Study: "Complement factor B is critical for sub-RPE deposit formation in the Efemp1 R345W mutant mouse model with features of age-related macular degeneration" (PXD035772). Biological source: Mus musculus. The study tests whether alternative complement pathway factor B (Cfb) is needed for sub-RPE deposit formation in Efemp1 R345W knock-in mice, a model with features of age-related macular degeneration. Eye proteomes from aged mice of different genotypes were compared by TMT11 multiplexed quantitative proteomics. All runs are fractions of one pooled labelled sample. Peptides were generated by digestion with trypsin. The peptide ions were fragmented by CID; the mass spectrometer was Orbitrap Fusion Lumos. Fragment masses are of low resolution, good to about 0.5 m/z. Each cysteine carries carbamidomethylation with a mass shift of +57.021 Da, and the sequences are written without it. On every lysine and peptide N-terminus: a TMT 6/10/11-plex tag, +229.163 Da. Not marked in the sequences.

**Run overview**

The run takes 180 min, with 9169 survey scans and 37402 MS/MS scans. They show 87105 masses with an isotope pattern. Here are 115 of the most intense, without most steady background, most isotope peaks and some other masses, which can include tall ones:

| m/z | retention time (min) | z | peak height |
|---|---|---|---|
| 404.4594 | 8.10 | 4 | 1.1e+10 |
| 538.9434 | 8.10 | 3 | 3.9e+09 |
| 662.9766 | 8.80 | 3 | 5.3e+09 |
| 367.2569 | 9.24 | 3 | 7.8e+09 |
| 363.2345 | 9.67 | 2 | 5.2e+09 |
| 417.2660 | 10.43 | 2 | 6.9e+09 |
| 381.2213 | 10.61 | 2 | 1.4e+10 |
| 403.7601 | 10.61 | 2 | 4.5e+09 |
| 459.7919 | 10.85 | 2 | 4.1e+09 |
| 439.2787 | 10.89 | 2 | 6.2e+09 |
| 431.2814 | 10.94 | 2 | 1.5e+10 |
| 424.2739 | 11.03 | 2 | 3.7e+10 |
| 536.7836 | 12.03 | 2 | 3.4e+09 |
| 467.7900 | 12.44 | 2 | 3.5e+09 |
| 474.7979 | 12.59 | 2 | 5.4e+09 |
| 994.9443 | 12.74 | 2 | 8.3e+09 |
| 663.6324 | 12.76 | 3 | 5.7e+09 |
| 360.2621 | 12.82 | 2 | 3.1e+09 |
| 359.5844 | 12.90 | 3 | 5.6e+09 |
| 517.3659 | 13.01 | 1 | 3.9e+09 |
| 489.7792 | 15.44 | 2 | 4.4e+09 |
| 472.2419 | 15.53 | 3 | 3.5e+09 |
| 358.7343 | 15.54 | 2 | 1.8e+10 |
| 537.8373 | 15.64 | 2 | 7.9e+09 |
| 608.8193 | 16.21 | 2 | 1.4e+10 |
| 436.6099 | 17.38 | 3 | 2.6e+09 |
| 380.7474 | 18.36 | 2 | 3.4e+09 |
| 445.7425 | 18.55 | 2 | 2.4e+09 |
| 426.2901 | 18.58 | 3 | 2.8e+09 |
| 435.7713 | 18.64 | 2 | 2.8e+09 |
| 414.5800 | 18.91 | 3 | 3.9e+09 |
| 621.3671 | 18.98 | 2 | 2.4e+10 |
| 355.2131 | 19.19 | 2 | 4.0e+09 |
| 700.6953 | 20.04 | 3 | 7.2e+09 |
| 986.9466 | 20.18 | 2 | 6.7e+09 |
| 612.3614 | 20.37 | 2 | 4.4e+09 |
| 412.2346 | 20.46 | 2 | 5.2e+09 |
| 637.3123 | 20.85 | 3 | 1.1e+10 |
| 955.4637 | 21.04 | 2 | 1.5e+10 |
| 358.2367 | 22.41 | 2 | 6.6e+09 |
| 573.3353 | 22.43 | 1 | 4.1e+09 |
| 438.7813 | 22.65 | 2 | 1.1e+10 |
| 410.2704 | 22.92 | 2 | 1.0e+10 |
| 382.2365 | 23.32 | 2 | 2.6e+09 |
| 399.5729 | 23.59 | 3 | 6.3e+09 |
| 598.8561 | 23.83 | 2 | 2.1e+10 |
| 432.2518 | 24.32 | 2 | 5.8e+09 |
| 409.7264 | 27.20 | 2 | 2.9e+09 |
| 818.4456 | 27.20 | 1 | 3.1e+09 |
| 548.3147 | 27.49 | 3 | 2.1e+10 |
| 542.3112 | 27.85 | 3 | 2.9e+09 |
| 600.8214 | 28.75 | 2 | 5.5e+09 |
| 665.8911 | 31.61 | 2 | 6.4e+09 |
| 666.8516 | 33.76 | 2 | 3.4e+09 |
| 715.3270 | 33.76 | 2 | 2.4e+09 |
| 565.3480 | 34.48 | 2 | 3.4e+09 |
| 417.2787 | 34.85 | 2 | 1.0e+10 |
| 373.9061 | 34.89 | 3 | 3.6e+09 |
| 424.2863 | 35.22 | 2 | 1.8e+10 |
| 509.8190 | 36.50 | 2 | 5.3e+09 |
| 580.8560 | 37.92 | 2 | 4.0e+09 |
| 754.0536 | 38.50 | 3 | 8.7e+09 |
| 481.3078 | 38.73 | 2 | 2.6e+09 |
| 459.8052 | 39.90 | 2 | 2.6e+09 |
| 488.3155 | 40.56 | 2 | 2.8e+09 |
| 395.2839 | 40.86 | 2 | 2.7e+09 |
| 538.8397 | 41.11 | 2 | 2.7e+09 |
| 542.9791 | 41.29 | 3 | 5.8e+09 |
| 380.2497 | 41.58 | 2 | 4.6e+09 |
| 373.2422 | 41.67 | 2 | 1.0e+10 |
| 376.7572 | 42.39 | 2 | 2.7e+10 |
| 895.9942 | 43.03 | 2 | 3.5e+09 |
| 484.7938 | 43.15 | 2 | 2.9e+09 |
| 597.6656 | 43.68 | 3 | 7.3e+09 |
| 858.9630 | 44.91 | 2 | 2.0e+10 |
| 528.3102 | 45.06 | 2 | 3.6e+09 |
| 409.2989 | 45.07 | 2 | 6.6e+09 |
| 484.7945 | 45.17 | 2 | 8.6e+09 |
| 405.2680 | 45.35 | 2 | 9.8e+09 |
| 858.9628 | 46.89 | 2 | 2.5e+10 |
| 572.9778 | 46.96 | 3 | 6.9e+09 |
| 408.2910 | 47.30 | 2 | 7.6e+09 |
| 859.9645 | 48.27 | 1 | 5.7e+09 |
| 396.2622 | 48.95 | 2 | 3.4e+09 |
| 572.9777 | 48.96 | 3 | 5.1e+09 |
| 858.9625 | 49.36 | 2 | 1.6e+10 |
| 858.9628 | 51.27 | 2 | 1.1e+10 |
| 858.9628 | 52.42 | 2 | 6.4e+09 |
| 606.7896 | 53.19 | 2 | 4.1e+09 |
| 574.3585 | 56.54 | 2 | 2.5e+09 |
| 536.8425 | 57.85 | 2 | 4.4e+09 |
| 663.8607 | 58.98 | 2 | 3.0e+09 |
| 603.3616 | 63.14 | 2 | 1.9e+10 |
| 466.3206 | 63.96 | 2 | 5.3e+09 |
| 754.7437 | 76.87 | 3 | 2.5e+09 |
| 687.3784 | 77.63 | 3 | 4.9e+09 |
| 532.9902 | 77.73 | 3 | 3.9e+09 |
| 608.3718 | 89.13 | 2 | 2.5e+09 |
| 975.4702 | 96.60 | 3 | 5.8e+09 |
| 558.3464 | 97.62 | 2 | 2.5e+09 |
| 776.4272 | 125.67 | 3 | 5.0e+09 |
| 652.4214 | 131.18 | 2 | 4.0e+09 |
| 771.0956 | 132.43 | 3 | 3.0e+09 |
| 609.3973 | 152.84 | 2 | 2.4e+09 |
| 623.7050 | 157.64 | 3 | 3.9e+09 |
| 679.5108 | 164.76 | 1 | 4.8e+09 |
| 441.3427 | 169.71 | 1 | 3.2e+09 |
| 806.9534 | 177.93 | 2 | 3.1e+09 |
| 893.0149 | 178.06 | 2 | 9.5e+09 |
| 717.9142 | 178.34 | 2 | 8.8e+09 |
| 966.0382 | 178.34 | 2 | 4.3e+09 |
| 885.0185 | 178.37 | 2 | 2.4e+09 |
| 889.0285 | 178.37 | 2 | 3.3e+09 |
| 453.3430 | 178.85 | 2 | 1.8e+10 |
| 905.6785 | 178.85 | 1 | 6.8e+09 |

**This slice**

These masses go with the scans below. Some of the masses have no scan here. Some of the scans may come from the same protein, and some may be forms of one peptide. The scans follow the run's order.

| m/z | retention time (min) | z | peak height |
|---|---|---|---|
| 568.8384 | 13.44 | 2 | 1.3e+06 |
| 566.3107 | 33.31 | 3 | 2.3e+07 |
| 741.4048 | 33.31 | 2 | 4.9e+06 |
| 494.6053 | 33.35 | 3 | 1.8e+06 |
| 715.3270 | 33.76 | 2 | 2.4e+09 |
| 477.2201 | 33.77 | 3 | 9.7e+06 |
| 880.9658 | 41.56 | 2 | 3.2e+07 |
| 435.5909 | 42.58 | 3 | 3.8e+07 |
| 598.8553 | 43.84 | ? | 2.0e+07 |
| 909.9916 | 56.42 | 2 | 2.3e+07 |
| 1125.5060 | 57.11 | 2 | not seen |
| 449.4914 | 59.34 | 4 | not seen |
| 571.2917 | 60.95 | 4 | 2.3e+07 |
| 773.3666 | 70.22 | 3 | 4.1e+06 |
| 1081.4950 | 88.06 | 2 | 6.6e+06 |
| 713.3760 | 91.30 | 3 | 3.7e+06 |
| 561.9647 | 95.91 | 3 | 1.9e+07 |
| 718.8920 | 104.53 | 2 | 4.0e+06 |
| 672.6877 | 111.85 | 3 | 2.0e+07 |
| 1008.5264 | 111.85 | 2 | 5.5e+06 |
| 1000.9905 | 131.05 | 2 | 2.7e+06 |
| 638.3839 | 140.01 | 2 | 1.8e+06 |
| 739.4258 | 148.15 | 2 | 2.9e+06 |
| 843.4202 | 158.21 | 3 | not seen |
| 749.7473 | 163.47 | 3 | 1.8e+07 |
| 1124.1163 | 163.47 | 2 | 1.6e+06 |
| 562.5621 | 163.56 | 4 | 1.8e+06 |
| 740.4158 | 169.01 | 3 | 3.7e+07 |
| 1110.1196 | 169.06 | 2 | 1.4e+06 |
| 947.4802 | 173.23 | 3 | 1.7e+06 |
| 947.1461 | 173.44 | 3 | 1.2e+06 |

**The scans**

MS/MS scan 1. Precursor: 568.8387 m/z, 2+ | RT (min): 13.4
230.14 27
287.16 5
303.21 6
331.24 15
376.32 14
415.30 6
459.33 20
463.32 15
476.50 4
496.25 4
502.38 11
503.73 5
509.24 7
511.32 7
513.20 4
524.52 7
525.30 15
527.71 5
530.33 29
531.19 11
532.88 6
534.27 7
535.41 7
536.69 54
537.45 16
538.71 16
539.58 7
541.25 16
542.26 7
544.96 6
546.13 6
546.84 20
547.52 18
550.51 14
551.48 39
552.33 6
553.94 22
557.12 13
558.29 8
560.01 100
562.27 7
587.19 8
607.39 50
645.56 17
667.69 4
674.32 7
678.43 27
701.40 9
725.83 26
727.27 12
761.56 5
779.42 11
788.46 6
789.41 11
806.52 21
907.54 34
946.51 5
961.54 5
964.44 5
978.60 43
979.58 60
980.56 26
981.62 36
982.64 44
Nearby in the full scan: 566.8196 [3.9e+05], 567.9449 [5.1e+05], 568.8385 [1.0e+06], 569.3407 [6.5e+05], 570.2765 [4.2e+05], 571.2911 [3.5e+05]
Best candidate: TQAGSSK
ID confidence: confident, 99%
Next best: n/a
Source protein: Tetratricopeptide repeat protein 14 (Ttc14, Q9CSP9)
Ion assignments: 376.32 -> y1 +K, 463.32 -> y2 +S, 550.51 -> y3 +S, 607.39 -> y4 +G, 678.43 -> y5 +A, 806.52 -> y6 +Q, 331.24 -> b1 +T, 459.33 -> b2 +Q, 530.33 -> b3 +A, 674.32 -> b5 +GS, 761.56 -> b6 +S, 788.46 -> y6-H2O, 789.41 -> y6-NH3, 513.20 -> b3-NH3, 303.21 -> a1, 502.38 -> a3, 560.01 -> precursor-H2O^2, 531.19 -> b3+i

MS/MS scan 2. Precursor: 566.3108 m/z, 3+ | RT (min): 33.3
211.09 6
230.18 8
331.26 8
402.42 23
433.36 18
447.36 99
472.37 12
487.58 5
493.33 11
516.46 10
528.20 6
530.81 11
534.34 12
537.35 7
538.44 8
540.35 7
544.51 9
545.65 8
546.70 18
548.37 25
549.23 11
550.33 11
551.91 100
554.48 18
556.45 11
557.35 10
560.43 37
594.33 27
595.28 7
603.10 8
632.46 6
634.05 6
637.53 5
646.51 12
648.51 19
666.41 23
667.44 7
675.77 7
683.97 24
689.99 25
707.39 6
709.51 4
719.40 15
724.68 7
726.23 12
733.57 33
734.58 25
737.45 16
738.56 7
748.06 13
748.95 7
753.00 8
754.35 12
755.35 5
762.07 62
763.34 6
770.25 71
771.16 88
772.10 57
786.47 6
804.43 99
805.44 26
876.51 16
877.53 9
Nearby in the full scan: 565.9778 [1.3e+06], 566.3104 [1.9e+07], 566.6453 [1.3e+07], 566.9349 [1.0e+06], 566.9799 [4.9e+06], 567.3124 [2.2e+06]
Best candidate: TAYTARPITSSSGR
ID confidence: confident, 99%
Next best: n/a
Source protein: Tetratricopeptide repeat protein 8 (Ttc8, Q8VD72)
Ion assignments: 493.33 -> y5, 594.33 -> y6 +T, 707.39 -> y7 +I, 804.43 -> y8 +P, 516.46 -> y10^2 +AR, 648.51 -> y12^2 +YT, 683.97 -> y13^2 +A, 331.26 -> b1 +T, 666.41 -> b4 +AYT, 737.45 -> b5 +A, 447.36 -> b6^2 +R, 603.10 -> b9^2 +PIT, 646.51 -> b10^2 +S, 689.99 -> b11^2 +S, 733.57 -> b12^2 +S, 762.07 -> b13^2 +G, 786.47 -> y8-H2O, 719.40 -> b5-H2O, 876.51 -> b6-NH3, 637.53 -> b10-H2O^2, 753.00 -> b13-H2O^2, 537.35 -> a3, 560.43 -> precursor-H2O^3, 595.28 -> y6+i, 667.44 -> b4+i, 738.56 -> b5+i, 805.44 -> y8+i, 877.53 -> b6-NH3+i

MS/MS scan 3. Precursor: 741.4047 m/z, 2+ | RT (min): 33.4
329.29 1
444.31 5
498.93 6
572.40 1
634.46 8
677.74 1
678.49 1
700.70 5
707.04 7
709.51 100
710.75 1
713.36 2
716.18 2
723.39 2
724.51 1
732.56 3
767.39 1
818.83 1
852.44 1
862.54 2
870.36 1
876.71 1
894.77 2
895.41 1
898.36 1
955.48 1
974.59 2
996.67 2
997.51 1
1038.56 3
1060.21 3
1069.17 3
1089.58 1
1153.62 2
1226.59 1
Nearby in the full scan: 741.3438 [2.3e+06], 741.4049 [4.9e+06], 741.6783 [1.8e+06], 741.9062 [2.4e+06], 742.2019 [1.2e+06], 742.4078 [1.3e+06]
Best candidate: VDQGTASM[Oxidation]AK
ID confidence: probable, 90%
Next best: n/a
Source protein: Isoform 2 of Inhibitor of nuclear factor kappa-B kinase-interacting protein (Ikbip, Q9DBZ1-2)
Ion assignments: 1038.56 -> y8, 444.31 -> b2 +VD, 713.36 -> b5-NH3, 732.56 -> precursor-H2O^2

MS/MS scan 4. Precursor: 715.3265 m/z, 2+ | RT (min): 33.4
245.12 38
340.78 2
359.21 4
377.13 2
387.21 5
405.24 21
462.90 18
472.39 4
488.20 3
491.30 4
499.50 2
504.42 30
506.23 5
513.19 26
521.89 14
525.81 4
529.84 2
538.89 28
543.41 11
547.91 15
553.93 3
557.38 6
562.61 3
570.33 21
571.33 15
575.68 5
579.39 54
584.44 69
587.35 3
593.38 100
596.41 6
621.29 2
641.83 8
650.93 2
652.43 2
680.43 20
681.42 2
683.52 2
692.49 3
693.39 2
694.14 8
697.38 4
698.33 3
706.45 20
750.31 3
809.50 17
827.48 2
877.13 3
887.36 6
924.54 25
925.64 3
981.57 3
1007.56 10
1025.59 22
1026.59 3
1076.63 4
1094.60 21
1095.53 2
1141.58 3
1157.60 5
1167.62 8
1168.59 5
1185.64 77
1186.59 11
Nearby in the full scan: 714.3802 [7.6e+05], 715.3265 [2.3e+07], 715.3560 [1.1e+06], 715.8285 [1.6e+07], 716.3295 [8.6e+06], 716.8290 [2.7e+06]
Best candidate: ELAHEDTCPE
ID confidence: confident, 99%
Next best: n/a
Source protein: Odorant-binding protein 1b (Obp1b, A2AEP0)
Ion assignments: 245.12 -> y2 +PE, 405.24 -> y3 +C, 506.23 -> y4 +T, 621.29 -> y5 +D, 750.31 -> y6 +E, 887.36 -> y7 +H, 359.21 -> b1 +E, 472.39 -> b2 +L, 543.41 -> b3 +A, 680.43 -> b4 +H, 809.50 -> b5 +E, 924.54 -> b6 +D, 462.90 -> b6^2, 1025.59 -> b7 +T, 1185.64 -> b8 +C, 593.38 -> b8^2, 641.83 -> b9^2 +P, 387.21 -> y3-H2O, 488.20 -> y4-H2O, 1007.56 -> b7-H2O, 1167.62 -> b8-H2O, 584.44 -> b8-H2O^2, 652.43 -> a4, 1157.60 -> a8, 706.45 -> precursor-H2O^2, 681.42 -> b4+i, 925.64 -> b6+i, 1026.59 -> b7+i, 1168.59 -> b8-H2O+i, 1186.59 -> b8+i

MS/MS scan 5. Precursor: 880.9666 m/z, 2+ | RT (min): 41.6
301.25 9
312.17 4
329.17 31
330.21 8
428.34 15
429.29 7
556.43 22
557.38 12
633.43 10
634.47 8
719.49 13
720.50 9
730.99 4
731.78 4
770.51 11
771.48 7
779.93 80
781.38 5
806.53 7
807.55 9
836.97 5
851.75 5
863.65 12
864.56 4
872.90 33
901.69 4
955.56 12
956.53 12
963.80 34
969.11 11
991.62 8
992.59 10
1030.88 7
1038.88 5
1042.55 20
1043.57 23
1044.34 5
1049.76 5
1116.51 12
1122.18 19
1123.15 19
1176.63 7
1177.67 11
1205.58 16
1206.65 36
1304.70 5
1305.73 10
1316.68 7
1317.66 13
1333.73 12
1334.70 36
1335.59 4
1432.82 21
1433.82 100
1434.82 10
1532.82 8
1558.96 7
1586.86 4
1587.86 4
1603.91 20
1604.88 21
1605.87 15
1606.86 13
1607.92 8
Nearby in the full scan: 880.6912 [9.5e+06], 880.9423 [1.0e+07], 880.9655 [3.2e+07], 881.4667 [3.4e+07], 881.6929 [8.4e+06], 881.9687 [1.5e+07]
Best candidate: VVQYSGQGQQQPGR
ID confidence: confident, 99%
Next best: n/a
Source protein: Collagen alpha-1(VI) chain (Col6a1, Q04857)
Ion assignments: 329.17 -> y3 +PGR, 770.51 -> y7, 955.56 -> y9 +GQ, 1042.55 -> y10 +S, 1205.58 -> y11 +Y, 1333.73 -> y12 +Q, 428.34 -> b2 +VV, 556.43 -> b3 +Q, 719.49 -> b4 +Y, 806.53 -> b5 +S, 863.65 -> b6 +G, 991.62 -> b7 +Q, 1176.63 -> b9 +GQ, 1304.70 -> b10 +Q, 1586.86 -> b13 +QPG, 312.17 -> y3-NH3, 1316.68 -> y12-NH3, 301.25 -> a1, 1558.96 -> a13, 1432.82 -> b11 or y13, 872.90 -> precursor-NH3^2, 771.48 -> y7+i, 864.56 -> b6+i, 1587.86 -> b13+i

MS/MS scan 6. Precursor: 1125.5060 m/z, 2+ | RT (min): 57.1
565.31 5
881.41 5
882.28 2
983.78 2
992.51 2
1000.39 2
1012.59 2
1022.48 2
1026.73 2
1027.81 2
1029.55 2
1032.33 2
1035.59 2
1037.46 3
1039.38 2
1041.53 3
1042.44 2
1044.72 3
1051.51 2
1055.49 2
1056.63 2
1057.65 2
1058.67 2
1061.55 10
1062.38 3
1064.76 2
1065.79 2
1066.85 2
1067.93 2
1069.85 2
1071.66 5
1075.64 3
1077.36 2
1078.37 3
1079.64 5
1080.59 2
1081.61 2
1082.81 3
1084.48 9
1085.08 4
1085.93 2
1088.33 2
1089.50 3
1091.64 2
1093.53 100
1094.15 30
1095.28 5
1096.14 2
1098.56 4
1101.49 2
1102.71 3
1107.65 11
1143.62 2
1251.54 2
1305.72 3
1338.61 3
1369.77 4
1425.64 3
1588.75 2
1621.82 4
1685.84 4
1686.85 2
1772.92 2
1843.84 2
Best candidate: LATM[Oxidation]YSSGSPEGGSDSSESR
ID confidence: probable, 90%
Next best: n/a
Source protein: E3 ubiquitin-protein ligase HECTD1 (Hectd1, Q69ZR2)
Ion assignments: 565.31 -> y5, 881.41 -> y9, 1107.65 -> y11 +PE, 1251.54 -> y13 +GS, 1338.61 -> y14 +S, 1425.64 -> y15 +S, 1588.75 -> y16 +Y, 1056.63 -> b8, 1143.62 -> b9 +S, 1369.77 -> b11 +PE, 1685.84 -> b15, 1772.92 -> b16 +S, 1089.50 -> y11-H2O, 882.28 -> y9+i, 1686.85 -> b15+i

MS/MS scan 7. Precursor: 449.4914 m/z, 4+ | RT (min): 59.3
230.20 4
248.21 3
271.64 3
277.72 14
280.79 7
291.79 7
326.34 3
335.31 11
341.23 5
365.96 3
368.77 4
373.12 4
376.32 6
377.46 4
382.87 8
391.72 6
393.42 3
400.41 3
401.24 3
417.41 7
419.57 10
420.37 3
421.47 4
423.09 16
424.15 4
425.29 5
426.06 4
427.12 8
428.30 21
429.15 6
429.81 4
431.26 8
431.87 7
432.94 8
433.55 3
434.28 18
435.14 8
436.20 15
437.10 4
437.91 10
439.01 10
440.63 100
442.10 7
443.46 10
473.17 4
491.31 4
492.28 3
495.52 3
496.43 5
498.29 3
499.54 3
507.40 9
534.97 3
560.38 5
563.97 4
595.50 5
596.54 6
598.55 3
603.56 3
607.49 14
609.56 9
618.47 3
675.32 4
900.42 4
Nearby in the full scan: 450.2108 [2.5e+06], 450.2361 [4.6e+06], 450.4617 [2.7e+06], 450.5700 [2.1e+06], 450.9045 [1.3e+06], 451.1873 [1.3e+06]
Best candidate: NTHSILPQDHTFR
ID confidence: confident, 99%
Next best: n/a
Source protein: MAM domain-containing protein 2 (Mamdc2, Q3U4I9)
Ion assignments: 423.09 -> y3 +TFR, 560.38 -> y4 +H, 675.32 -> y5 +D, 900.42 -> y7 +PQ, 507.40 -> y8^2 +L, 607.49 -> y10^2 +SI, 335.31 -> b4^2, 428.30 -> b2-NH3, 609.56 -> b9-H2O^2, 424.15 -> y3+i, 429.15 -> b2-NH3+i

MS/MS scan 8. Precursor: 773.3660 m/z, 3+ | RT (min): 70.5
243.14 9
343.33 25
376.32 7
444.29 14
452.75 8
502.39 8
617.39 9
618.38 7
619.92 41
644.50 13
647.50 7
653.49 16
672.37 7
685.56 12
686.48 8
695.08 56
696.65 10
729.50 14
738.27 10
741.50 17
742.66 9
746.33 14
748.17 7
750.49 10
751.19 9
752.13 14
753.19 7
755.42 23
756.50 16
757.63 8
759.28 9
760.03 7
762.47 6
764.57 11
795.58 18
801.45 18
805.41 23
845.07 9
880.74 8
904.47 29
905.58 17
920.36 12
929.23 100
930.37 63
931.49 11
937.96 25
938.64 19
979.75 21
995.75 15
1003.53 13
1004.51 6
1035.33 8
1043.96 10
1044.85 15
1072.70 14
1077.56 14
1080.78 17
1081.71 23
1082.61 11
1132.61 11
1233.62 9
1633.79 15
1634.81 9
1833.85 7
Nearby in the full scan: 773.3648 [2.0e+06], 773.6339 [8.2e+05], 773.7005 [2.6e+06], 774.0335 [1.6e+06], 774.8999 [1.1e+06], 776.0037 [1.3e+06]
Best candidate: VDGGGGEEPAGSFEDAEGPRR
ID confidence: confident, 99%
Next best: n/a
Source protein: Potassium/sodium hyperpolarization-activated cyclic nucleotide-gated channel 1 (Hcn1, O88704)
Ion assignments: 243.14 -> y4^2, 343.33 -> y6^2 +AE, 695.08 -> y13^2, 759.28 -> y14^2 +E, 880.74 -> y17^2 +GGE, 937.96 -> y19^2 +GG, 995.75 -> y20^2 +D, 444.29 -> b2 +VD, 672.37 -> b6, 801.45 -> b7 +E, 1633.79 -> b15, 1833.85 -> b17 +AE, 1072.70 -> b20^2 +GPR, 750.49 -> y14-H2O^2, 929.23 -> y19-H2O^2 or y8, 1634.81 -> b15+i

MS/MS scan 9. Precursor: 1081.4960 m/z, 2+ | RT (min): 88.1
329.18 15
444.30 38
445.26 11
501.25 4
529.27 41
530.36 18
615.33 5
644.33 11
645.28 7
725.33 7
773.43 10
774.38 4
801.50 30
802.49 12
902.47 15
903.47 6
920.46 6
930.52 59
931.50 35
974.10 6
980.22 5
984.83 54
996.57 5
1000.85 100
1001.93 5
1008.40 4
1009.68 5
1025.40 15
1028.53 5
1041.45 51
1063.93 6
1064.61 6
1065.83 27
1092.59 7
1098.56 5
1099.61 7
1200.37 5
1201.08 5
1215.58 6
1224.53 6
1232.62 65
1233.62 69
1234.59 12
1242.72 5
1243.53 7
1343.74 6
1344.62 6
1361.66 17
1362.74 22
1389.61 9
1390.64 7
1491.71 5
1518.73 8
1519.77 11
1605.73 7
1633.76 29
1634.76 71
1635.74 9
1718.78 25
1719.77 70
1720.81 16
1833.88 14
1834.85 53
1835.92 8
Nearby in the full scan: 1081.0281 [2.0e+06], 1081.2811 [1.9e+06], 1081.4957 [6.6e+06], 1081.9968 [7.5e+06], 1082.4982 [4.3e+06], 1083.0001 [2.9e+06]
Relative to scan 8, the neutral mass is about 156.10 Da lighter. Recurring here: scan 8's b2, b7 and b15.
Best candidate: VDGGGGEEPAGSFEDAEGPR
ID confidence: confident, 99%
Next best: n/a
Source protein: Potassium/sodium hyperpolarization-activated cyclic nucleotide-gated channel 1 (Hcn1, O88704)
Ion assignments: 329.18 -> y3 +GPR, 529.27 -> y5 +AE, 644.33 -> y6 +D, 773.43 -> y7 +E, 920.46 -> y8 +F, 1064.61 -> y10 +GS, 1232.62 -> y12 +PA, 1361.66 -> y13 +E, 1718.78 -> y18, 444.30 -> b2 +VD, 501.25 -> b3 +G, 615.33 -> b5 +GG, 801.50 -> b7 +GE, 930.52 -> b8 +E, 1098.56 -> b10 +PA, 1242.72 -> b12 +GS, 1389.61 -> b13 +F, 1518.73 -> b14 +E, 1633.76 -> b15 +D, 1215.58 -> y12-NH3, 1343.74 -> y13-H2O, 1344.62 -> y13-NH3, 1009.68 -> b9-H2O, 1224.53 -> b12-H2O, 1605.73 -> a15, 902.47 -> a8 or y8-H2O, 1833.88 -> b17 or y19, 445.26 -> b2+i, 802.49 -> b7+i, 931.50 -> b8+i, 1390.64 -> b13+i

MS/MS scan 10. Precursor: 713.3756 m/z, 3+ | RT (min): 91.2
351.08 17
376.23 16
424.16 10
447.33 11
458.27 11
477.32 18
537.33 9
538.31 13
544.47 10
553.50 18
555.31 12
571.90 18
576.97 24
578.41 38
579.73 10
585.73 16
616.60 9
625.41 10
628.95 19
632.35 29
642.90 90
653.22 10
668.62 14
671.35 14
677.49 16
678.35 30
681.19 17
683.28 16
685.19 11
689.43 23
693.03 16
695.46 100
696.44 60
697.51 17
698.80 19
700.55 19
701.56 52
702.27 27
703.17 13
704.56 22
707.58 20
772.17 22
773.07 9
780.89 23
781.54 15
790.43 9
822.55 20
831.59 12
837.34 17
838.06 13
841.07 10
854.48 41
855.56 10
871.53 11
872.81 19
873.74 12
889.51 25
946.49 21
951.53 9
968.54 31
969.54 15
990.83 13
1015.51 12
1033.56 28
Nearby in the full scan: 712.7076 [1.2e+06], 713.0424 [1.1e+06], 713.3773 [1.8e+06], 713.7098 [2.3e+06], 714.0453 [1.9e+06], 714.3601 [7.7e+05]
Best candidate: LDSSASVGSHNFETTK
ID confidence: confident, 99%
Next best: n/a
Source protein: Collagen alpha-1(VI) chain (Col6a1, Q04857)
Ion assignments: 376.23 -> y1 +K, 477.32 -> y2 +T, 578.41 -> y3 +T, 854.48 -> y5 +FE, 968.54 -> y6 +N, 553.50 -> y7^2 +H, 625.41 -> y9^2 +GS, 841.07 -> y14^2, 458.27 -> b2 +LD, 632.35 -> b4 +SS, 790.43 -> b6 +AS, 889.51 -> b7 +V, 946.49 -> b8 +G, 1033.56 -> b9 +S, 585.73 -> b10^2 +H, 642.90 -> b11^2 +N, 780.89 -> b13^2 +FE, 831.59 -> b14^2 +T, 689.43 -> y4-H2O, 951.53 -> y6-NH3, 871.53 -> b7-H2O, 1015.51 -> b9-H2O, 855.56 -> y5+i, 969.54 -> y6+i

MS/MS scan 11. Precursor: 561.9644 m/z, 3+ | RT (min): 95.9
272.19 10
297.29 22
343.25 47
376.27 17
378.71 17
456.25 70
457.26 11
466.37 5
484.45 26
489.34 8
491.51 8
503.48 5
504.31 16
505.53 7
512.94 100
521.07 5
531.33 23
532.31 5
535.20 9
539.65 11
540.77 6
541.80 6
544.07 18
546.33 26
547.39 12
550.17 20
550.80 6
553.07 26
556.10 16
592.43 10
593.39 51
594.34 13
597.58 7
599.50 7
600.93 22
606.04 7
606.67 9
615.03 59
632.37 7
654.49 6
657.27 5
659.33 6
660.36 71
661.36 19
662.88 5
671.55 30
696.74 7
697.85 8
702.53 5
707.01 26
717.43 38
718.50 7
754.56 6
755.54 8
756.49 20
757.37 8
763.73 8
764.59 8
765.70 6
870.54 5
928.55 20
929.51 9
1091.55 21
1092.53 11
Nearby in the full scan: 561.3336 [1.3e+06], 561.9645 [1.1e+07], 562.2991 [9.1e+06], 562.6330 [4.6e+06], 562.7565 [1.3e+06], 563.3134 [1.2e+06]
Best candidate: GPFEGPNYHIAPR
ID confidence: confident, 99%
Next best: n/a
Source protein: Medium-wave-sensitive opsin 1 (Opn1mw, O35599)
Ion assignments: 272.19 -> y2 +PR, 343.25 -> y3 +A, 456.25 -> y4 +I, 593.39 -> y5 +H, 297.29 -> y5^2, 756.49 -> y6 +Y, 378.71 -> y6^2, 870.54 -> y7 +N, 484.45 -> y8^2 +P, 512.94 -> y9^2 +G, 531.33 -> b3 +GPF, 660.36 -> b4 +E, 717.43 -> b5 +G, 928.55 -> b7 +PN, 1091.55 -> b8 +Y, 546.33 -> b8^2, 615.03 -> b9^2 +H, 671.55 -> b10^2 +I, 707.01 -> b11^2 +A, 755.54 -> b12^2 +P, 697.85 -> b11-H2O^2, 632.37 -> a4, 556.10 -> precursor-H2O^3, 457.26 -> y4+i, 532.31 -> b3+i, 594.34 -> y5+i, 661.36 -> b4+i, 718.50 -> b5+i, 757.37 -> y6+i, 929.51 -> b7+i, 1092.53 -> b8+i

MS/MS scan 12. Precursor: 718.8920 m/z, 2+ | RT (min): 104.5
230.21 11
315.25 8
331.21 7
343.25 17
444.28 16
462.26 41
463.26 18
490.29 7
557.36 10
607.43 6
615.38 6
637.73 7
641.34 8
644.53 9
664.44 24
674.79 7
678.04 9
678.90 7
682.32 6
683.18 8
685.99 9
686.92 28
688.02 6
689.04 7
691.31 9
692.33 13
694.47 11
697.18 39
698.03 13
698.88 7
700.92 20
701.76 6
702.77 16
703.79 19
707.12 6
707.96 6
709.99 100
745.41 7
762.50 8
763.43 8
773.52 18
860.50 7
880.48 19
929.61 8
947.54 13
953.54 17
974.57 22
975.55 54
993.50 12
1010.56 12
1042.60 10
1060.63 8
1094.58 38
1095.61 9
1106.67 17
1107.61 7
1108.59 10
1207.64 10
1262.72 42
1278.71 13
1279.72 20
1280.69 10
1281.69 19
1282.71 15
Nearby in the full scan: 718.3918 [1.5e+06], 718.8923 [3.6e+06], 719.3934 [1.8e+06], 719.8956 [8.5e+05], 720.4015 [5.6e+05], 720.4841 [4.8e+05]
Best candidate: LTISESSISDR
ID confidence: confident, 99%
Next best: n/a
Source protein: RING finger and SPRY domain-containing protein 1 (Rspry1, Q8BVR6)
Ion assignments: 490.29 -> y4, 664.44 -> y6 +SS, 880.48 -> y8 +SE, 993.50 -> y9 +I, 1094.58 -> y10 +T, 343.25 -> b1 +L, 444.28 -> b2 +T, 557.36 -> b3 +I, 644.53 -> b4 +S, 773.52 -> b5 +E, 860.50 -> b6 +S, 947.54 -> b7 +S, 1060.63 -> b8 +I, 1262.72 -> b10 +SD, 975.55 -> y9-H2O, 929.61 -> b7-H2O, 1042.60 -> b8-H2O, 315.25 -> a1, 709.99 -> precursor-H2O^2, 1095.61 -> y10+i

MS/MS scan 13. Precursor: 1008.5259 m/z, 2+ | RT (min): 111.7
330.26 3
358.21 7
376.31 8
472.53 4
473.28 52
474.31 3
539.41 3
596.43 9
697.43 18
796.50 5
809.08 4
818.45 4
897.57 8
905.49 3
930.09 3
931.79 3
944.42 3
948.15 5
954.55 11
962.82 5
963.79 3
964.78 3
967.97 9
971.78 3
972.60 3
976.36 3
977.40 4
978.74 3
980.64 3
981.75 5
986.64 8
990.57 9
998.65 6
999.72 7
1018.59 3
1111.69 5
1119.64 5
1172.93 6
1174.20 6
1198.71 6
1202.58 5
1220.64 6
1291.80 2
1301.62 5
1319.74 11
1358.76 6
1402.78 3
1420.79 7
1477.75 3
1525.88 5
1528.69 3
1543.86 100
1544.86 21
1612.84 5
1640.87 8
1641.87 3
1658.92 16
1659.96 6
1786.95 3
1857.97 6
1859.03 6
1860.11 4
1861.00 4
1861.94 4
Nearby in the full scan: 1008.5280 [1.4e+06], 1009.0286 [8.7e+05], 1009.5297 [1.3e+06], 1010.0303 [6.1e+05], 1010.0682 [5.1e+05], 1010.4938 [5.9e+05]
Best candidate: QN[Deamidated]GQCSLTTVTGYK
ID confidence: probable, 95%
Next best: n/a
Source protein: Odorant-binding protein 1b (Obp1b, A2AEP0)
Ion assignments: 376.31 -> y1 +K, 539.41 -> y2 +Y, 596.43 -> y3 +G, 697.43 -> y4 +T, 796.50 -> y5 +V, 897.57 -> y6 +T, 998.65 -> y7 +T, 1111.69 -> y8 +L, 1198.71 -> y9 +S, 1358.76 -> y10 +C, 1543.86 -> y12 +GQ, 1658.92 -> y13 +N[Deamidated], 358.21 -> b1 +Q, 473.28 -> b2 +N[Deamidated], 818.45 -> b5 +GQC, 905.49 -> b6 +S, 1018.59 -> b7 +L, 1119.64 -> b8 +T, 1220.64 -> b9 +T, 1319.74 -> b10 +V, 1420.79 -> b11 +T, 1477.75 -> b12 +G, 980.64 -> y7-H2O, 1525.88 -> y12-H2O, 1202.58 -> b9-H2O, 1301.62 -> b10-H2O, 1402.78 -> b11-H2O, 330.26 -> a1, 990.57 -> a7, 1291.80 -> a10, 1612.84 -> a13, 999.72 -> precursor-H2O^2, 474.31 -> b2+i, 1544.86 -> y12+i, 1659.96 -> y13+i

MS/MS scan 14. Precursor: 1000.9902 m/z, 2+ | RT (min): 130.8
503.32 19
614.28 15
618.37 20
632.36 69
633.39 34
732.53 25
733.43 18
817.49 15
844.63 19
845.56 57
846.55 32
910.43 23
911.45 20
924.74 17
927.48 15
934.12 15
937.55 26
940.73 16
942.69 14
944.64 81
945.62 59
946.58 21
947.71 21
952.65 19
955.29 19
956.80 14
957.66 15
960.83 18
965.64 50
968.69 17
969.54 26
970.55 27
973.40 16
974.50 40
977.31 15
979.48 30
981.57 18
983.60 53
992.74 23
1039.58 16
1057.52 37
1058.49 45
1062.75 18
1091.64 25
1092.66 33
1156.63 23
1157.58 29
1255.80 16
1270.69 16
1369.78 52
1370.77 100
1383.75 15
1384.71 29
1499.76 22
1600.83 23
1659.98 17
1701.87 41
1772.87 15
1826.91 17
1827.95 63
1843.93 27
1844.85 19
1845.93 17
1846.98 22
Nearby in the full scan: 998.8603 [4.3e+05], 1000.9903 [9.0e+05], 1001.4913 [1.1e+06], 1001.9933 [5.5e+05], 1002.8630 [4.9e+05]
Best candidate: ATSENLVFYDENVDR
ID confidence: confident, 99%
Next best: n/a
Source protein: Odorant-binding protein 1b (Obp1b, A2AEP0)
Ion assignments: 503.32 -> y4, 632.36 -> y5 +E, 910.43 -> y7 +YD, 1057.52 -> y8 +F, 1156.63 -> y9 +V, 1383.75 -> y11 +NL, 618.37 -> b4, 732.53 -> b5 +N, 845.56 -> b6 +L, 944.64 -> b7 +V, 1091.64 -> b8 +F, 1369.78 -> b10 +YD, 1826.91 -> b14, 614.28 -> y5-H2O, 1039.58 -> y8-H2O, 817.49 -> a6, 633.39 -> y5+i, 846.55 -> b6+i, 945.62 -> b7+i

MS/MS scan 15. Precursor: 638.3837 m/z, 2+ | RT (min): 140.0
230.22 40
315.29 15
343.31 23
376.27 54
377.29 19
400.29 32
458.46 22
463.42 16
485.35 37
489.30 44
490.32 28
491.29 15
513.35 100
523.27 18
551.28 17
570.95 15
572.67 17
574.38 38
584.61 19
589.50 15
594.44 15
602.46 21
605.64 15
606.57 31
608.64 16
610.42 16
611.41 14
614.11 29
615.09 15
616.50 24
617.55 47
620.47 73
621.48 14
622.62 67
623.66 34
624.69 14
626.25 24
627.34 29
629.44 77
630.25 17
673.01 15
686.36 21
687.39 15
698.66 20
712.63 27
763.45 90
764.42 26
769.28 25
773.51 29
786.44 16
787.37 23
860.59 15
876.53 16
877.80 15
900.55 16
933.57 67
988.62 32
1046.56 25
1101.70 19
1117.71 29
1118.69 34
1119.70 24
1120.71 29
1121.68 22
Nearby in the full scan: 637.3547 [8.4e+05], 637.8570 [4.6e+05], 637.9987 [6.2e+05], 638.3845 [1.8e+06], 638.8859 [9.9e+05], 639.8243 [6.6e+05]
Best candidate: LGLPYSQLR
ID confidence: confident, 99%
Next best: n/a
Source protein: Neutrophil cytosol factor 2 (Ncf2, O70145)
Ion assignments: 763.45 -> y6, 876.53 -> y7 +L, 933.57 -> y8 +G, 343.31 -> b1 +L, 400.29 -> b2 +G, 513.35 -> b3 +L, 610.42 -> b4 +P, 773.51 -> b5 +Y, 860.59 -> b6 +S, 988.62 -> b7 +Q, 1101.70 -> b8 +L, 315.29 -> a1, 485.35 -> a3, 629.44 -> precursor-H2O^2, 764.42 -> y6+i

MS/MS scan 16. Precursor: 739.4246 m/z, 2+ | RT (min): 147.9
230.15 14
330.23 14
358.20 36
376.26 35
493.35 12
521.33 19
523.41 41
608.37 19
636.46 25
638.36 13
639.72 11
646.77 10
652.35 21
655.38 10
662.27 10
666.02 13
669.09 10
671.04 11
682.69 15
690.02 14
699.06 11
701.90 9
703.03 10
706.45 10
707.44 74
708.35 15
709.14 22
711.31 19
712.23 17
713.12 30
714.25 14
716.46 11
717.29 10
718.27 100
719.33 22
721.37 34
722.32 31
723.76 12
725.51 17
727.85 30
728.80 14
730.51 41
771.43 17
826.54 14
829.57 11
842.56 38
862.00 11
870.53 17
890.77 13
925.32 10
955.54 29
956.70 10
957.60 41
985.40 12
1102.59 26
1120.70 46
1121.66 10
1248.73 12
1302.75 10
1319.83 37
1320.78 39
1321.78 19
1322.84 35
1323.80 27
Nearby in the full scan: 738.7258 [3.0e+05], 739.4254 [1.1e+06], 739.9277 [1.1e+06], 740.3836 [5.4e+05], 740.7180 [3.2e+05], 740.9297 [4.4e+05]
Best candidate: QYSYALFK
ID confidence: confident, 99%
Next best: n/a
Source protein: Potassium/sodium hyperpolarization-activated cyclic nucleotide-gated channel 1 (Hcn1, O88704) (or a close relative)
Ion assignments: 376.26 -> y1 +K, 523.41 -> y2 +F, 636.46 -> y3 +L, 707.44 -> y4 +A, 870.53 -> y5 +Y, 957.60 -> y6 +S, 1120.70 -> y7 +Y, 358.20 -> b1 +Q, 521.33 -> b2 +Y, 608.37 -> b3 +S, 771.43 -> b4 +Y, 842.56 -> b5 +A, 955.54 -> b6 +L, 1102.59 -> b7 +F, 330.23 -> a1, 493.35 -> a2, 730.51 -> precursor-H2O^2, 708.35 -> y4+i, 956.70 -> b6+i, 1121.66 -> y7+i

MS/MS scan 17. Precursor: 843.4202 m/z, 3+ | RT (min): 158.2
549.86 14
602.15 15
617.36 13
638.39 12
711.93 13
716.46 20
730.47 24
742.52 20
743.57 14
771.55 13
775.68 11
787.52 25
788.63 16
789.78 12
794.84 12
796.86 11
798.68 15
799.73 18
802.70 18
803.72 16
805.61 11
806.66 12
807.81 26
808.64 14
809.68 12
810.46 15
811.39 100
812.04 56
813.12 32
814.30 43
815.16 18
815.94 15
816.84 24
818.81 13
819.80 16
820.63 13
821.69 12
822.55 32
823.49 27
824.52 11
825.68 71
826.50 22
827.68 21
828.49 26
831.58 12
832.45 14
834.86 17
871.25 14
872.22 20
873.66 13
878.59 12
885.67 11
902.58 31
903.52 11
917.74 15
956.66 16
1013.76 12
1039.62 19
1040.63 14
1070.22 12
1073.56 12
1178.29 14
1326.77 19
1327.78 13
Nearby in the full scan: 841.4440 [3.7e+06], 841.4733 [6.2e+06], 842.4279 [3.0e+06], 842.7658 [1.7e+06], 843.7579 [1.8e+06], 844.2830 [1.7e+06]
Best candidate: AIAQELNELDYHDAVNVNDR
ID confidence: possible, 40%
Next best: n/a
Source protein: Alpha-actinin-2 (Actn2, Q9JI91), if the peptide is right
Ion assignments: 617.36 -> y5, 716.46 -> y6 +V, 787.52 -> y7 +A, 902.58 -> y8 +D, 1039.62 -> y9 +H, 602.15 -> y10^2 +Y, 742.52 -> b5, 1326.77 -> b10, 814.30 -> b12^2 +YH, 956.66 -> b15^2 +DAV, 1013.76 -> b16^2 or y17-H2O^2, 788.63 -> y7+i, 903.52 -> y8+i, 1040.63 -> y9+i, 1327.78 -> b10+i

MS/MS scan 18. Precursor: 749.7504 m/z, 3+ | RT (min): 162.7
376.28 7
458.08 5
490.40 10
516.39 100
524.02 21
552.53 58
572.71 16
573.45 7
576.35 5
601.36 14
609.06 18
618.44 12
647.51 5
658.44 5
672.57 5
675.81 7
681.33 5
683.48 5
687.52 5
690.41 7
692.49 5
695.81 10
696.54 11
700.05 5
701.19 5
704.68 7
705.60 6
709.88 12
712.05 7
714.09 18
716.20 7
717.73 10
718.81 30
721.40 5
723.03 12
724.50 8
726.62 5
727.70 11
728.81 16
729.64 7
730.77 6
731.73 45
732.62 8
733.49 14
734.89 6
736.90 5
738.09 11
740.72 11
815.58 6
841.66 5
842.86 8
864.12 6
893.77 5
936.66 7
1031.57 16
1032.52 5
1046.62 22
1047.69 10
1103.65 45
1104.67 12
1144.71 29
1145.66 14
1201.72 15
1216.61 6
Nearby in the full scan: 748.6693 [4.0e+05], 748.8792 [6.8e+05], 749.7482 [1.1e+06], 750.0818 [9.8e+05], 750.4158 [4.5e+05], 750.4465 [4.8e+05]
Best candidate: QFAAQANAIGPW[Dioxidation]IQNK
ID confidence: probable, 90%
Next best: n/a
Source protein: Alpha-actinin-2 (Actn2, Q9JI91)
Ion assignments: 376.28 -> y1 +K, 490.40 -> y2 +N, 618.44 -> y3 +Q, 731.73 -> y4 +I, 1046.62 -> y6 +PW[Dioxidation], 524.02 -> y6^2, 1103.65 -> y7 +G, 552.53 -> y7^2, 609.06 -> y8^2 +I, 736.90 -> y11^2 +ANA, 576.35 -> b3 +QFA, 647.51 -> b4 +A, 1031.57 -> b8, 516.39 -> b8^2, 1144.71 -> b9 +I, 572.71 -> b9^2, 1201.72 -> b10 +G, 815.58 -> b13^2 +PW[Dioxidation]I, 601.36 -> b10^2 or y3-NH3, 732.62 -> y4+i, 1032.52 -> b8+i, 1047.69 -> y6+i, 1104.67 -> y7+i, 1145.66 -> b9+i

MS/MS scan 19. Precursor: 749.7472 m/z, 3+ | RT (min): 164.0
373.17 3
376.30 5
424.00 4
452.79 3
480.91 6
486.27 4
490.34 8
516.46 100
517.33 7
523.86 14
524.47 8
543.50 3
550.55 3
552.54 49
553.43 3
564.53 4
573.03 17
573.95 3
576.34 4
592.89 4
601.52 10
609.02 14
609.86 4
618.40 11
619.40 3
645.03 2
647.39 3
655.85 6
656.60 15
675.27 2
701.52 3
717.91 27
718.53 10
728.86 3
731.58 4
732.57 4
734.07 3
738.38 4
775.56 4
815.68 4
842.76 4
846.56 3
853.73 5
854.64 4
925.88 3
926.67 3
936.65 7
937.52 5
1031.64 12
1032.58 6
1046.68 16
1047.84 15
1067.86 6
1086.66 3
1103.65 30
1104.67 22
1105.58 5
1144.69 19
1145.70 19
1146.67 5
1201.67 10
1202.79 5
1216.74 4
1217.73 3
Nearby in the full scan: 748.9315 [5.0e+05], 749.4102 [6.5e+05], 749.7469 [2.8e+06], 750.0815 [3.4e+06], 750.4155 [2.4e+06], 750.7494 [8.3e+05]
Same precursor as scan 18. Shared peaks include scan 18's y2, y3, y4, y6, y6^2, y7, y7^2 and y8^2.
Best candidate: QFAAQANAIGPW[Dioxidation]IQNK
ID confidence: probable, 90%
Next best: n/a
Source protein: Alpha-actinin-2 (Actn2, Q9JI91)
Ion assignments: 376.30 -> y1 +K, 490.34 -> y2 +N, 618.40 -> y3 +Q, 731.58 -> y4 +I, 1046.68 -> y6 +PW[Dioxidation], 523.86 -> y6^2, 1103.65 -> y7 +G, 552.54 -> y7^2, 1216.74 -> y8 +I, 609.02 -> y8^2, 701.52 -> y10^2 +NA, 576.34 -> b3 +QFA, 647.39 -> b4 +A, 775.56 -> b5 +Q, 846.56 -> b6 +A, 1031.64 -> b8 +NA, 516.46 -> b8^2, 1144.69 -> b9 +I, 573.03 -> b9^2, 1201.67 -> b10 +G, 601.52 -> b10^2, 1086.66 -> y7-NH3, 1032.58 -> b8+i, 1104.67 -> y7+i, 1202.79 -> b10+i, 1217.73 -> y8+i

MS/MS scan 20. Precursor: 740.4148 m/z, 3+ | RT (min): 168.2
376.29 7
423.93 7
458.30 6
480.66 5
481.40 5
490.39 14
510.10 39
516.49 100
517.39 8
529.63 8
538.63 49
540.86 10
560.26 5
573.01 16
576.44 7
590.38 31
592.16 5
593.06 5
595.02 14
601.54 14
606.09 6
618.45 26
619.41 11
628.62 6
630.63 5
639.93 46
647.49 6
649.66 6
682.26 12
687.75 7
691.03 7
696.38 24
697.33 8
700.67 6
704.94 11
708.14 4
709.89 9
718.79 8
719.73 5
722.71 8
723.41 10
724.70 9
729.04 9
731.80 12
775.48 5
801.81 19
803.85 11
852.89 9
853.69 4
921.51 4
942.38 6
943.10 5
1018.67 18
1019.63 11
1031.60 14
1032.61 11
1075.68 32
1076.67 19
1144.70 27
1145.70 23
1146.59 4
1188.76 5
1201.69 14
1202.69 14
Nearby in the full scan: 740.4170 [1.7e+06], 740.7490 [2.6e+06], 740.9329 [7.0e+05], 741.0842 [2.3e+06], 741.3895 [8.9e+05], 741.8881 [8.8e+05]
Compared with scan 19, this peptide measures about 28.00 Da lighter. Recurring here: that scan's b8^2, b9, b9^2, b10, b10^2, y1, y2 and y3. Shifted by that mass, divided by the ion's charge: that scan's y6 to 1018.67, y6^2 to 510.10, y7 to 1075.68, y7^2 to 538.63, y8 to 1188.76.
Best candidate: QFAAQANAIGPW[Trp->Kynurenin]IQNK
ID confidence: probable, 90%
Next best: n/a
Source protein: Alpha-actinin-2 (Actn2, Q9JI91)
Ion assignments: 376.29 -> y1 +K, 490.39 -> y2 +N, 618.45 -> y3 +Q, 921.51 -> y5 +W[Trp->Kynurenin]I, 1018.67 -> y6 +P, 510.10 -> y6^2, 1075.68 -> y7 +G, 538.63 -> y7^2, 1188.76 -> y8 +I, 595.02 -> y8^2, 630.63 -> y9^2 +A, 723.41 -> y11^2 +AN, 576.44 -> b3 +QFA, 647.49 -> b4 +A, 775.48 -> b5 +Q, 1031.60 -> b8 +ANA, 516.49 -> b8^2, 1144.70 -> b9 +I, 573.01 -> b9^2, 1201.69 -> b10 +G, 601.54 -> b10^2, 801.81 -> b13^2 +PW[Trp->Kynurenin]I, 619.41 -> y3+i, 1019.63 -> y6+i, 1032.61 -> b8+i, 1076.67 -> y7+i, 1145.70 -> b9+i

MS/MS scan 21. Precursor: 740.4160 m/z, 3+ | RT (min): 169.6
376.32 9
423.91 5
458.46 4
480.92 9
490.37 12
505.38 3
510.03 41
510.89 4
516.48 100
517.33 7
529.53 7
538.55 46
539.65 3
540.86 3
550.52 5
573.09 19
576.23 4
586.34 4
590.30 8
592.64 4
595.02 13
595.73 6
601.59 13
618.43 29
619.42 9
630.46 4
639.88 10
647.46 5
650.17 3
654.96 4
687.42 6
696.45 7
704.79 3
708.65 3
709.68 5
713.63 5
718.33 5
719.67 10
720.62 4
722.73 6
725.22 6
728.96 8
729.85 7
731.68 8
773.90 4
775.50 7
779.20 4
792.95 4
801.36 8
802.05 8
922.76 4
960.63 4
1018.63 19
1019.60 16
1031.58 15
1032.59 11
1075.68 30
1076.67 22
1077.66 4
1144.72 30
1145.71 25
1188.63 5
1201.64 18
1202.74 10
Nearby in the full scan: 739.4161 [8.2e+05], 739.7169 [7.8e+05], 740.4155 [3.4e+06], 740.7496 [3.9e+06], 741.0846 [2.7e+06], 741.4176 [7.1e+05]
Same precursor as scan 20. Recurring here: scan 20's y1, y2, y3, y6, y6^2, y7, y7^2 and y8^2.
Best candidate: QFAAQANAIGPW[Trp->Kynurenin]IQNK
ID confidence: probable, 90%
Next best: n/a
Source protein: Alpha-actinin-2 (Actn2, Q9JI91)
Ion assignments: 376.32 -> y1 +K, 490.37 -> y2 +N, 618.43 -> y3 +Q, 1018.63 -> y6 +PW[Trp->Kynurenin]I, 510.03 -> y6^2, 1075.68 -> y7 +G, 538.55 -> y7^2, 595.02 -> y8^2 +I, 687.42 -> y10^2 +NA, 505.38 -> b2 +QF, 647.46 -> b4 +AA, 775.50 -> b5 +Q, 960.63 -> b7 +AN, 480.92 -> b7^2, 1031.58 -> b8 +A, 516.48 -> b8^2, 1144.72 -> b9 +I, 573.09 -> b9^2, 1201.64 -> b10 +G, 601.59 -> b10^2, 619.42 -> y3+i, 1032.59 -> b8+i, 1076.67 -> y7+i, 1145.71 -> b9+i, 1202.74 -> b10+i

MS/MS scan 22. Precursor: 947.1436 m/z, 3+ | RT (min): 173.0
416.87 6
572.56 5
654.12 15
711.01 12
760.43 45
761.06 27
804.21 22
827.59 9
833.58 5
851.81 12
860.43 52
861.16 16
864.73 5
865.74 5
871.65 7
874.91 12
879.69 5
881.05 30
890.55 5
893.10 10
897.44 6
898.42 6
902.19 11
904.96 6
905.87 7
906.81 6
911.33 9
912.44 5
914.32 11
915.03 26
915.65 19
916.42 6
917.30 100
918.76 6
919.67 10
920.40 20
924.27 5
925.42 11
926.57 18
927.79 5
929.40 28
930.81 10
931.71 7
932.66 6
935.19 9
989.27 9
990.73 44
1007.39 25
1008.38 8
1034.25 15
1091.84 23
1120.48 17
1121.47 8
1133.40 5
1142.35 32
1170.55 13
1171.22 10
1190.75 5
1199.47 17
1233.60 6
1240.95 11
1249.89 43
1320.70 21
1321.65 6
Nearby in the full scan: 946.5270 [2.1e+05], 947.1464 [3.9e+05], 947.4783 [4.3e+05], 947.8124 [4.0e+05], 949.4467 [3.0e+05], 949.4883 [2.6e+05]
Best candidate: STGKPTLYNVSLIM[Oxidation]SDTGGTCY
ID confidence: confident, 99%
Next best: n/a
Source protein: Immunoglobulin heavy constant mu (Ighm, P01872)
Ion assignments: 860.43 -> y8, 1007.39 -> y9 +M[Oxidation], 1120.48 -> y10 +I, 1233.60 -> y11 +L, 416.87 -> b4^2, 572.56 -> b7^2 +PTL, 654.12 -> b8^2 +Y, 711.01 -> b9^2 +N, 760.43 -> b10^2 +V, 804.21 -> b11^2 +S, 917.30 -> b13^2 +LI, 990.73 -> b14^2 +M[Oxidation], 1034.25 -> b15^2 +S, 1091.84 -> b16^2 +D, 1142.35 -> b17^2 +T, 1170.55 -> b18^2 +G, 1199.47 -> b19^2 +G, 1249.89 -> b20^2 +T, 1240.95 -> b20-H2O^2, 1320.70 -> y12 or b21-H2O^2, 1008.38 -> y9+i, 1121.47 -> y10+i

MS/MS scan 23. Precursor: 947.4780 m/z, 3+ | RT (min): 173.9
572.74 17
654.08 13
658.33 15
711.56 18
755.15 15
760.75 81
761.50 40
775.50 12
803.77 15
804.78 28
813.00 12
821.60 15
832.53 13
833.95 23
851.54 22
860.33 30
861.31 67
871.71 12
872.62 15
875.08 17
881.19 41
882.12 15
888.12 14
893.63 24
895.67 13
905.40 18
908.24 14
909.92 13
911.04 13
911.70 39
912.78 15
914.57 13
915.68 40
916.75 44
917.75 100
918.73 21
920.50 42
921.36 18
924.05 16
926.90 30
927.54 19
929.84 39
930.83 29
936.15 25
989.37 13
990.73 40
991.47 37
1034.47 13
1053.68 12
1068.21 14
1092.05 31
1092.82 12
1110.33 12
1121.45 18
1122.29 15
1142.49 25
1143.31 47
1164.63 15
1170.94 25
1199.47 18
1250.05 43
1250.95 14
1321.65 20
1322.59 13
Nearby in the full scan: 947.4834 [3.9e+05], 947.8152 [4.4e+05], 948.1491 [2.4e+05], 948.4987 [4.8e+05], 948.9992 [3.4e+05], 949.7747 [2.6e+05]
Against scan 22, this peptide measures about 1.00 Da heavier. The peaks in common include scan 22's b8^2, b13^2, b16^2, b20^2 and y8.
Best candidate: STGKPTLYN[Deamidated]VSLIM[Oxidation]SDTGGTCY
ID confidence: probable, 90%
Next best: n/a
Source protein: Immunoglobulin heavy constant mu (Ighm, P01872)
Ion assignments: 658.33 -> y6, 860.33 -> y8 +SD, 832.53 -> b4, 929.84 -> b5 +P, 654.08 -> b8^2 +TLY, 711.56 -> b9^2 +N[Deamidated], 804.78 -> b11^2 +VS, 861.31 -> b12^2 +L, 917.75 -> b13^2 +I, 991.47 -> b14^2 +M[Oxidation], 1092.05 -> b16^2 +SD, 1250.05 -> b20^2, 989.37 -> y9-H2O, 930.83 -> b5+i

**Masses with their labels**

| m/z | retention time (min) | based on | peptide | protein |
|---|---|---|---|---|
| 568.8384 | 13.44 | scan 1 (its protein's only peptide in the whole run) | TQAGSSK | Ttc14 (rests on one peptide) |
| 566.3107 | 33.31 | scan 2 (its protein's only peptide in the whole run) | TAYTARPITSSSGR | Ttc8 (rests on one peptide) |
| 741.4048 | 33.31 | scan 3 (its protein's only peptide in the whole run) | VDQGTASM[Oxidation]AK | Ikbip (rests on one peptide) |
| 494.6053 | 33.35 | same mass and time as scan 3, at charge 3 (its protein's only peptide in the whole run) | VDQGTASM[Oxidation]AK | Ikbip (rests on one peptide) |
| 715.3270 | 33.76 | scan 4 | ELAHEDTCPE | Obp1b |
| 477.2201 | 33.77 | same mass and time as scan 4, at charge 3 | ELAHEDTCPE | Obp1b |
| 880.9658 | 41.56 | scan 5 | VVQYSGQGQQQPGR | Col6a1 |
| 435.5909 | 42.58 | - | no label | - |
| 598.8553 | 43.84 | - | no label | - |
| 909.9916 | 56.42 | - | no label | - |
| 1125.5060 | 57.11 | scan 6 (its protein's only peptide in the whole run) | LATM[Oxidation]YSSGSPEGGSDSSESR | Hectd1 (rests on one peptide) |
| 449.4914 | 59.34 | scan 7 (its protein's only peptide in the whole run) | NTHSILPQDHTFR | Mamdc2 (rests on one peptide) |
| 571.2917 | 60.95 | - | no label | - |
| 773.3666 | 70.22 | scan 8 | VDGGGGEEPAGSFEDAEGPRR | Hcn1 |
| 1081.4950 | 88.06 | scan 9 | VDGGGGEEPAGSFEDAEGPR | Hcn1 |
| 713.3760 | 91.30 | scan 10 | LDSSASVGSHNFETTK | Col6a1 |
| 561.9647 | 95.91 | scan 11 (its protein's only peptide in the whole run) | GPFEGPNYHIAPR | Opn1mw (rests on one peptide) |
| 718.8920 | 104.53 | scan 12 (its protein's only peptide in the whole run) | LTISESSISDR | Rspry1 (rests on one peptide) |
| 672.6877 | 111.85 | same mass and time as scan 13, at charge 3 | QN[Deamidated]GQCSLTTVTGYK | Obp1b |
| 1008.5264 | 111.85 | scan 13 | QN[Deamidated]GQCSLTTVTGYK | Obp1b |
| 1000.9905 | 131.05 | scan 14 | ATSENLVFYDENVDR | Obp1b |
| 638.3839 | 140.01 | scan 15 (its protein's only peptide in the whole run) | LGLPYSQLR | Ncf2 (rests on one peptide) |
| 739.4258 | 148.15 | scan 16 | QYSYALFK | Hcn1 (or a close relative) |
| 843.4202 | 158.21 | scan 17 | AIAQELNELDYHDAVNVNDR (only a guess) | Actn2, if the peptide is right |
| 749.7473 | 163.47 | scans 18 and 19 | QFAAQANAIGPW[Dioxidation]IQNK | Actn2 |
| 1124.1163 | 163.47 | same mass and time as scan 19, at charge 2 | QFAAQANAIGPW[Dioxidation]IQNK | Actn2 |
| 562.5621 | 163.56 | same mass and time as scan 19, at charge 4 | QFAAQANAIGPW[Dioxidation]IQNK | Actn2 |
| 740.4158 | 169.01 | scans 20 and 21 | QFAAQANAIGPW[Trp->Kynurenin]IQNK | Actn2 |
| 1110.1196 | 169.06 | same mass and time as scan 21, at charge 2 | QFAAQANAIGPW[Trp->Kynurenin]IQNK | Actn2 |
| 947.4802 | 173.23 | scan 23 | STGKPTLYN[Deamidated]VSLIM[Oxidation]SDTGGTCY | Ighm |
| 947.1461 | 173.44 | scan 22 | STGKPTLYNVSLIM[Oxidation]SDTGGTCY | Ighm |

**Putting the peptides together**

- Scans 4, 13 and 14: 3 peptides of Odorant-binding protein 1b (Obp1b, A2AEP0). These scans cover residues 72-85, 107-121 and 162-171 of its 171 residues.
- Scans 5 and 10: 2 peptides of Collagen alpha-1(VI) chain (Col6a1, Q04857). These scans cover residues 831-846 and 872-885 of its 1025 residues.
- Scans 8, 9 and 16: 3 peptides of Potassium/sodium hyperpolarization-activated cyclic nucleotide-gated channel 1 (Hcn1, O88704). These scans cover residues 58-78 and 333-340 of its 910 residues. 1 of the peptides could also come from a close relative.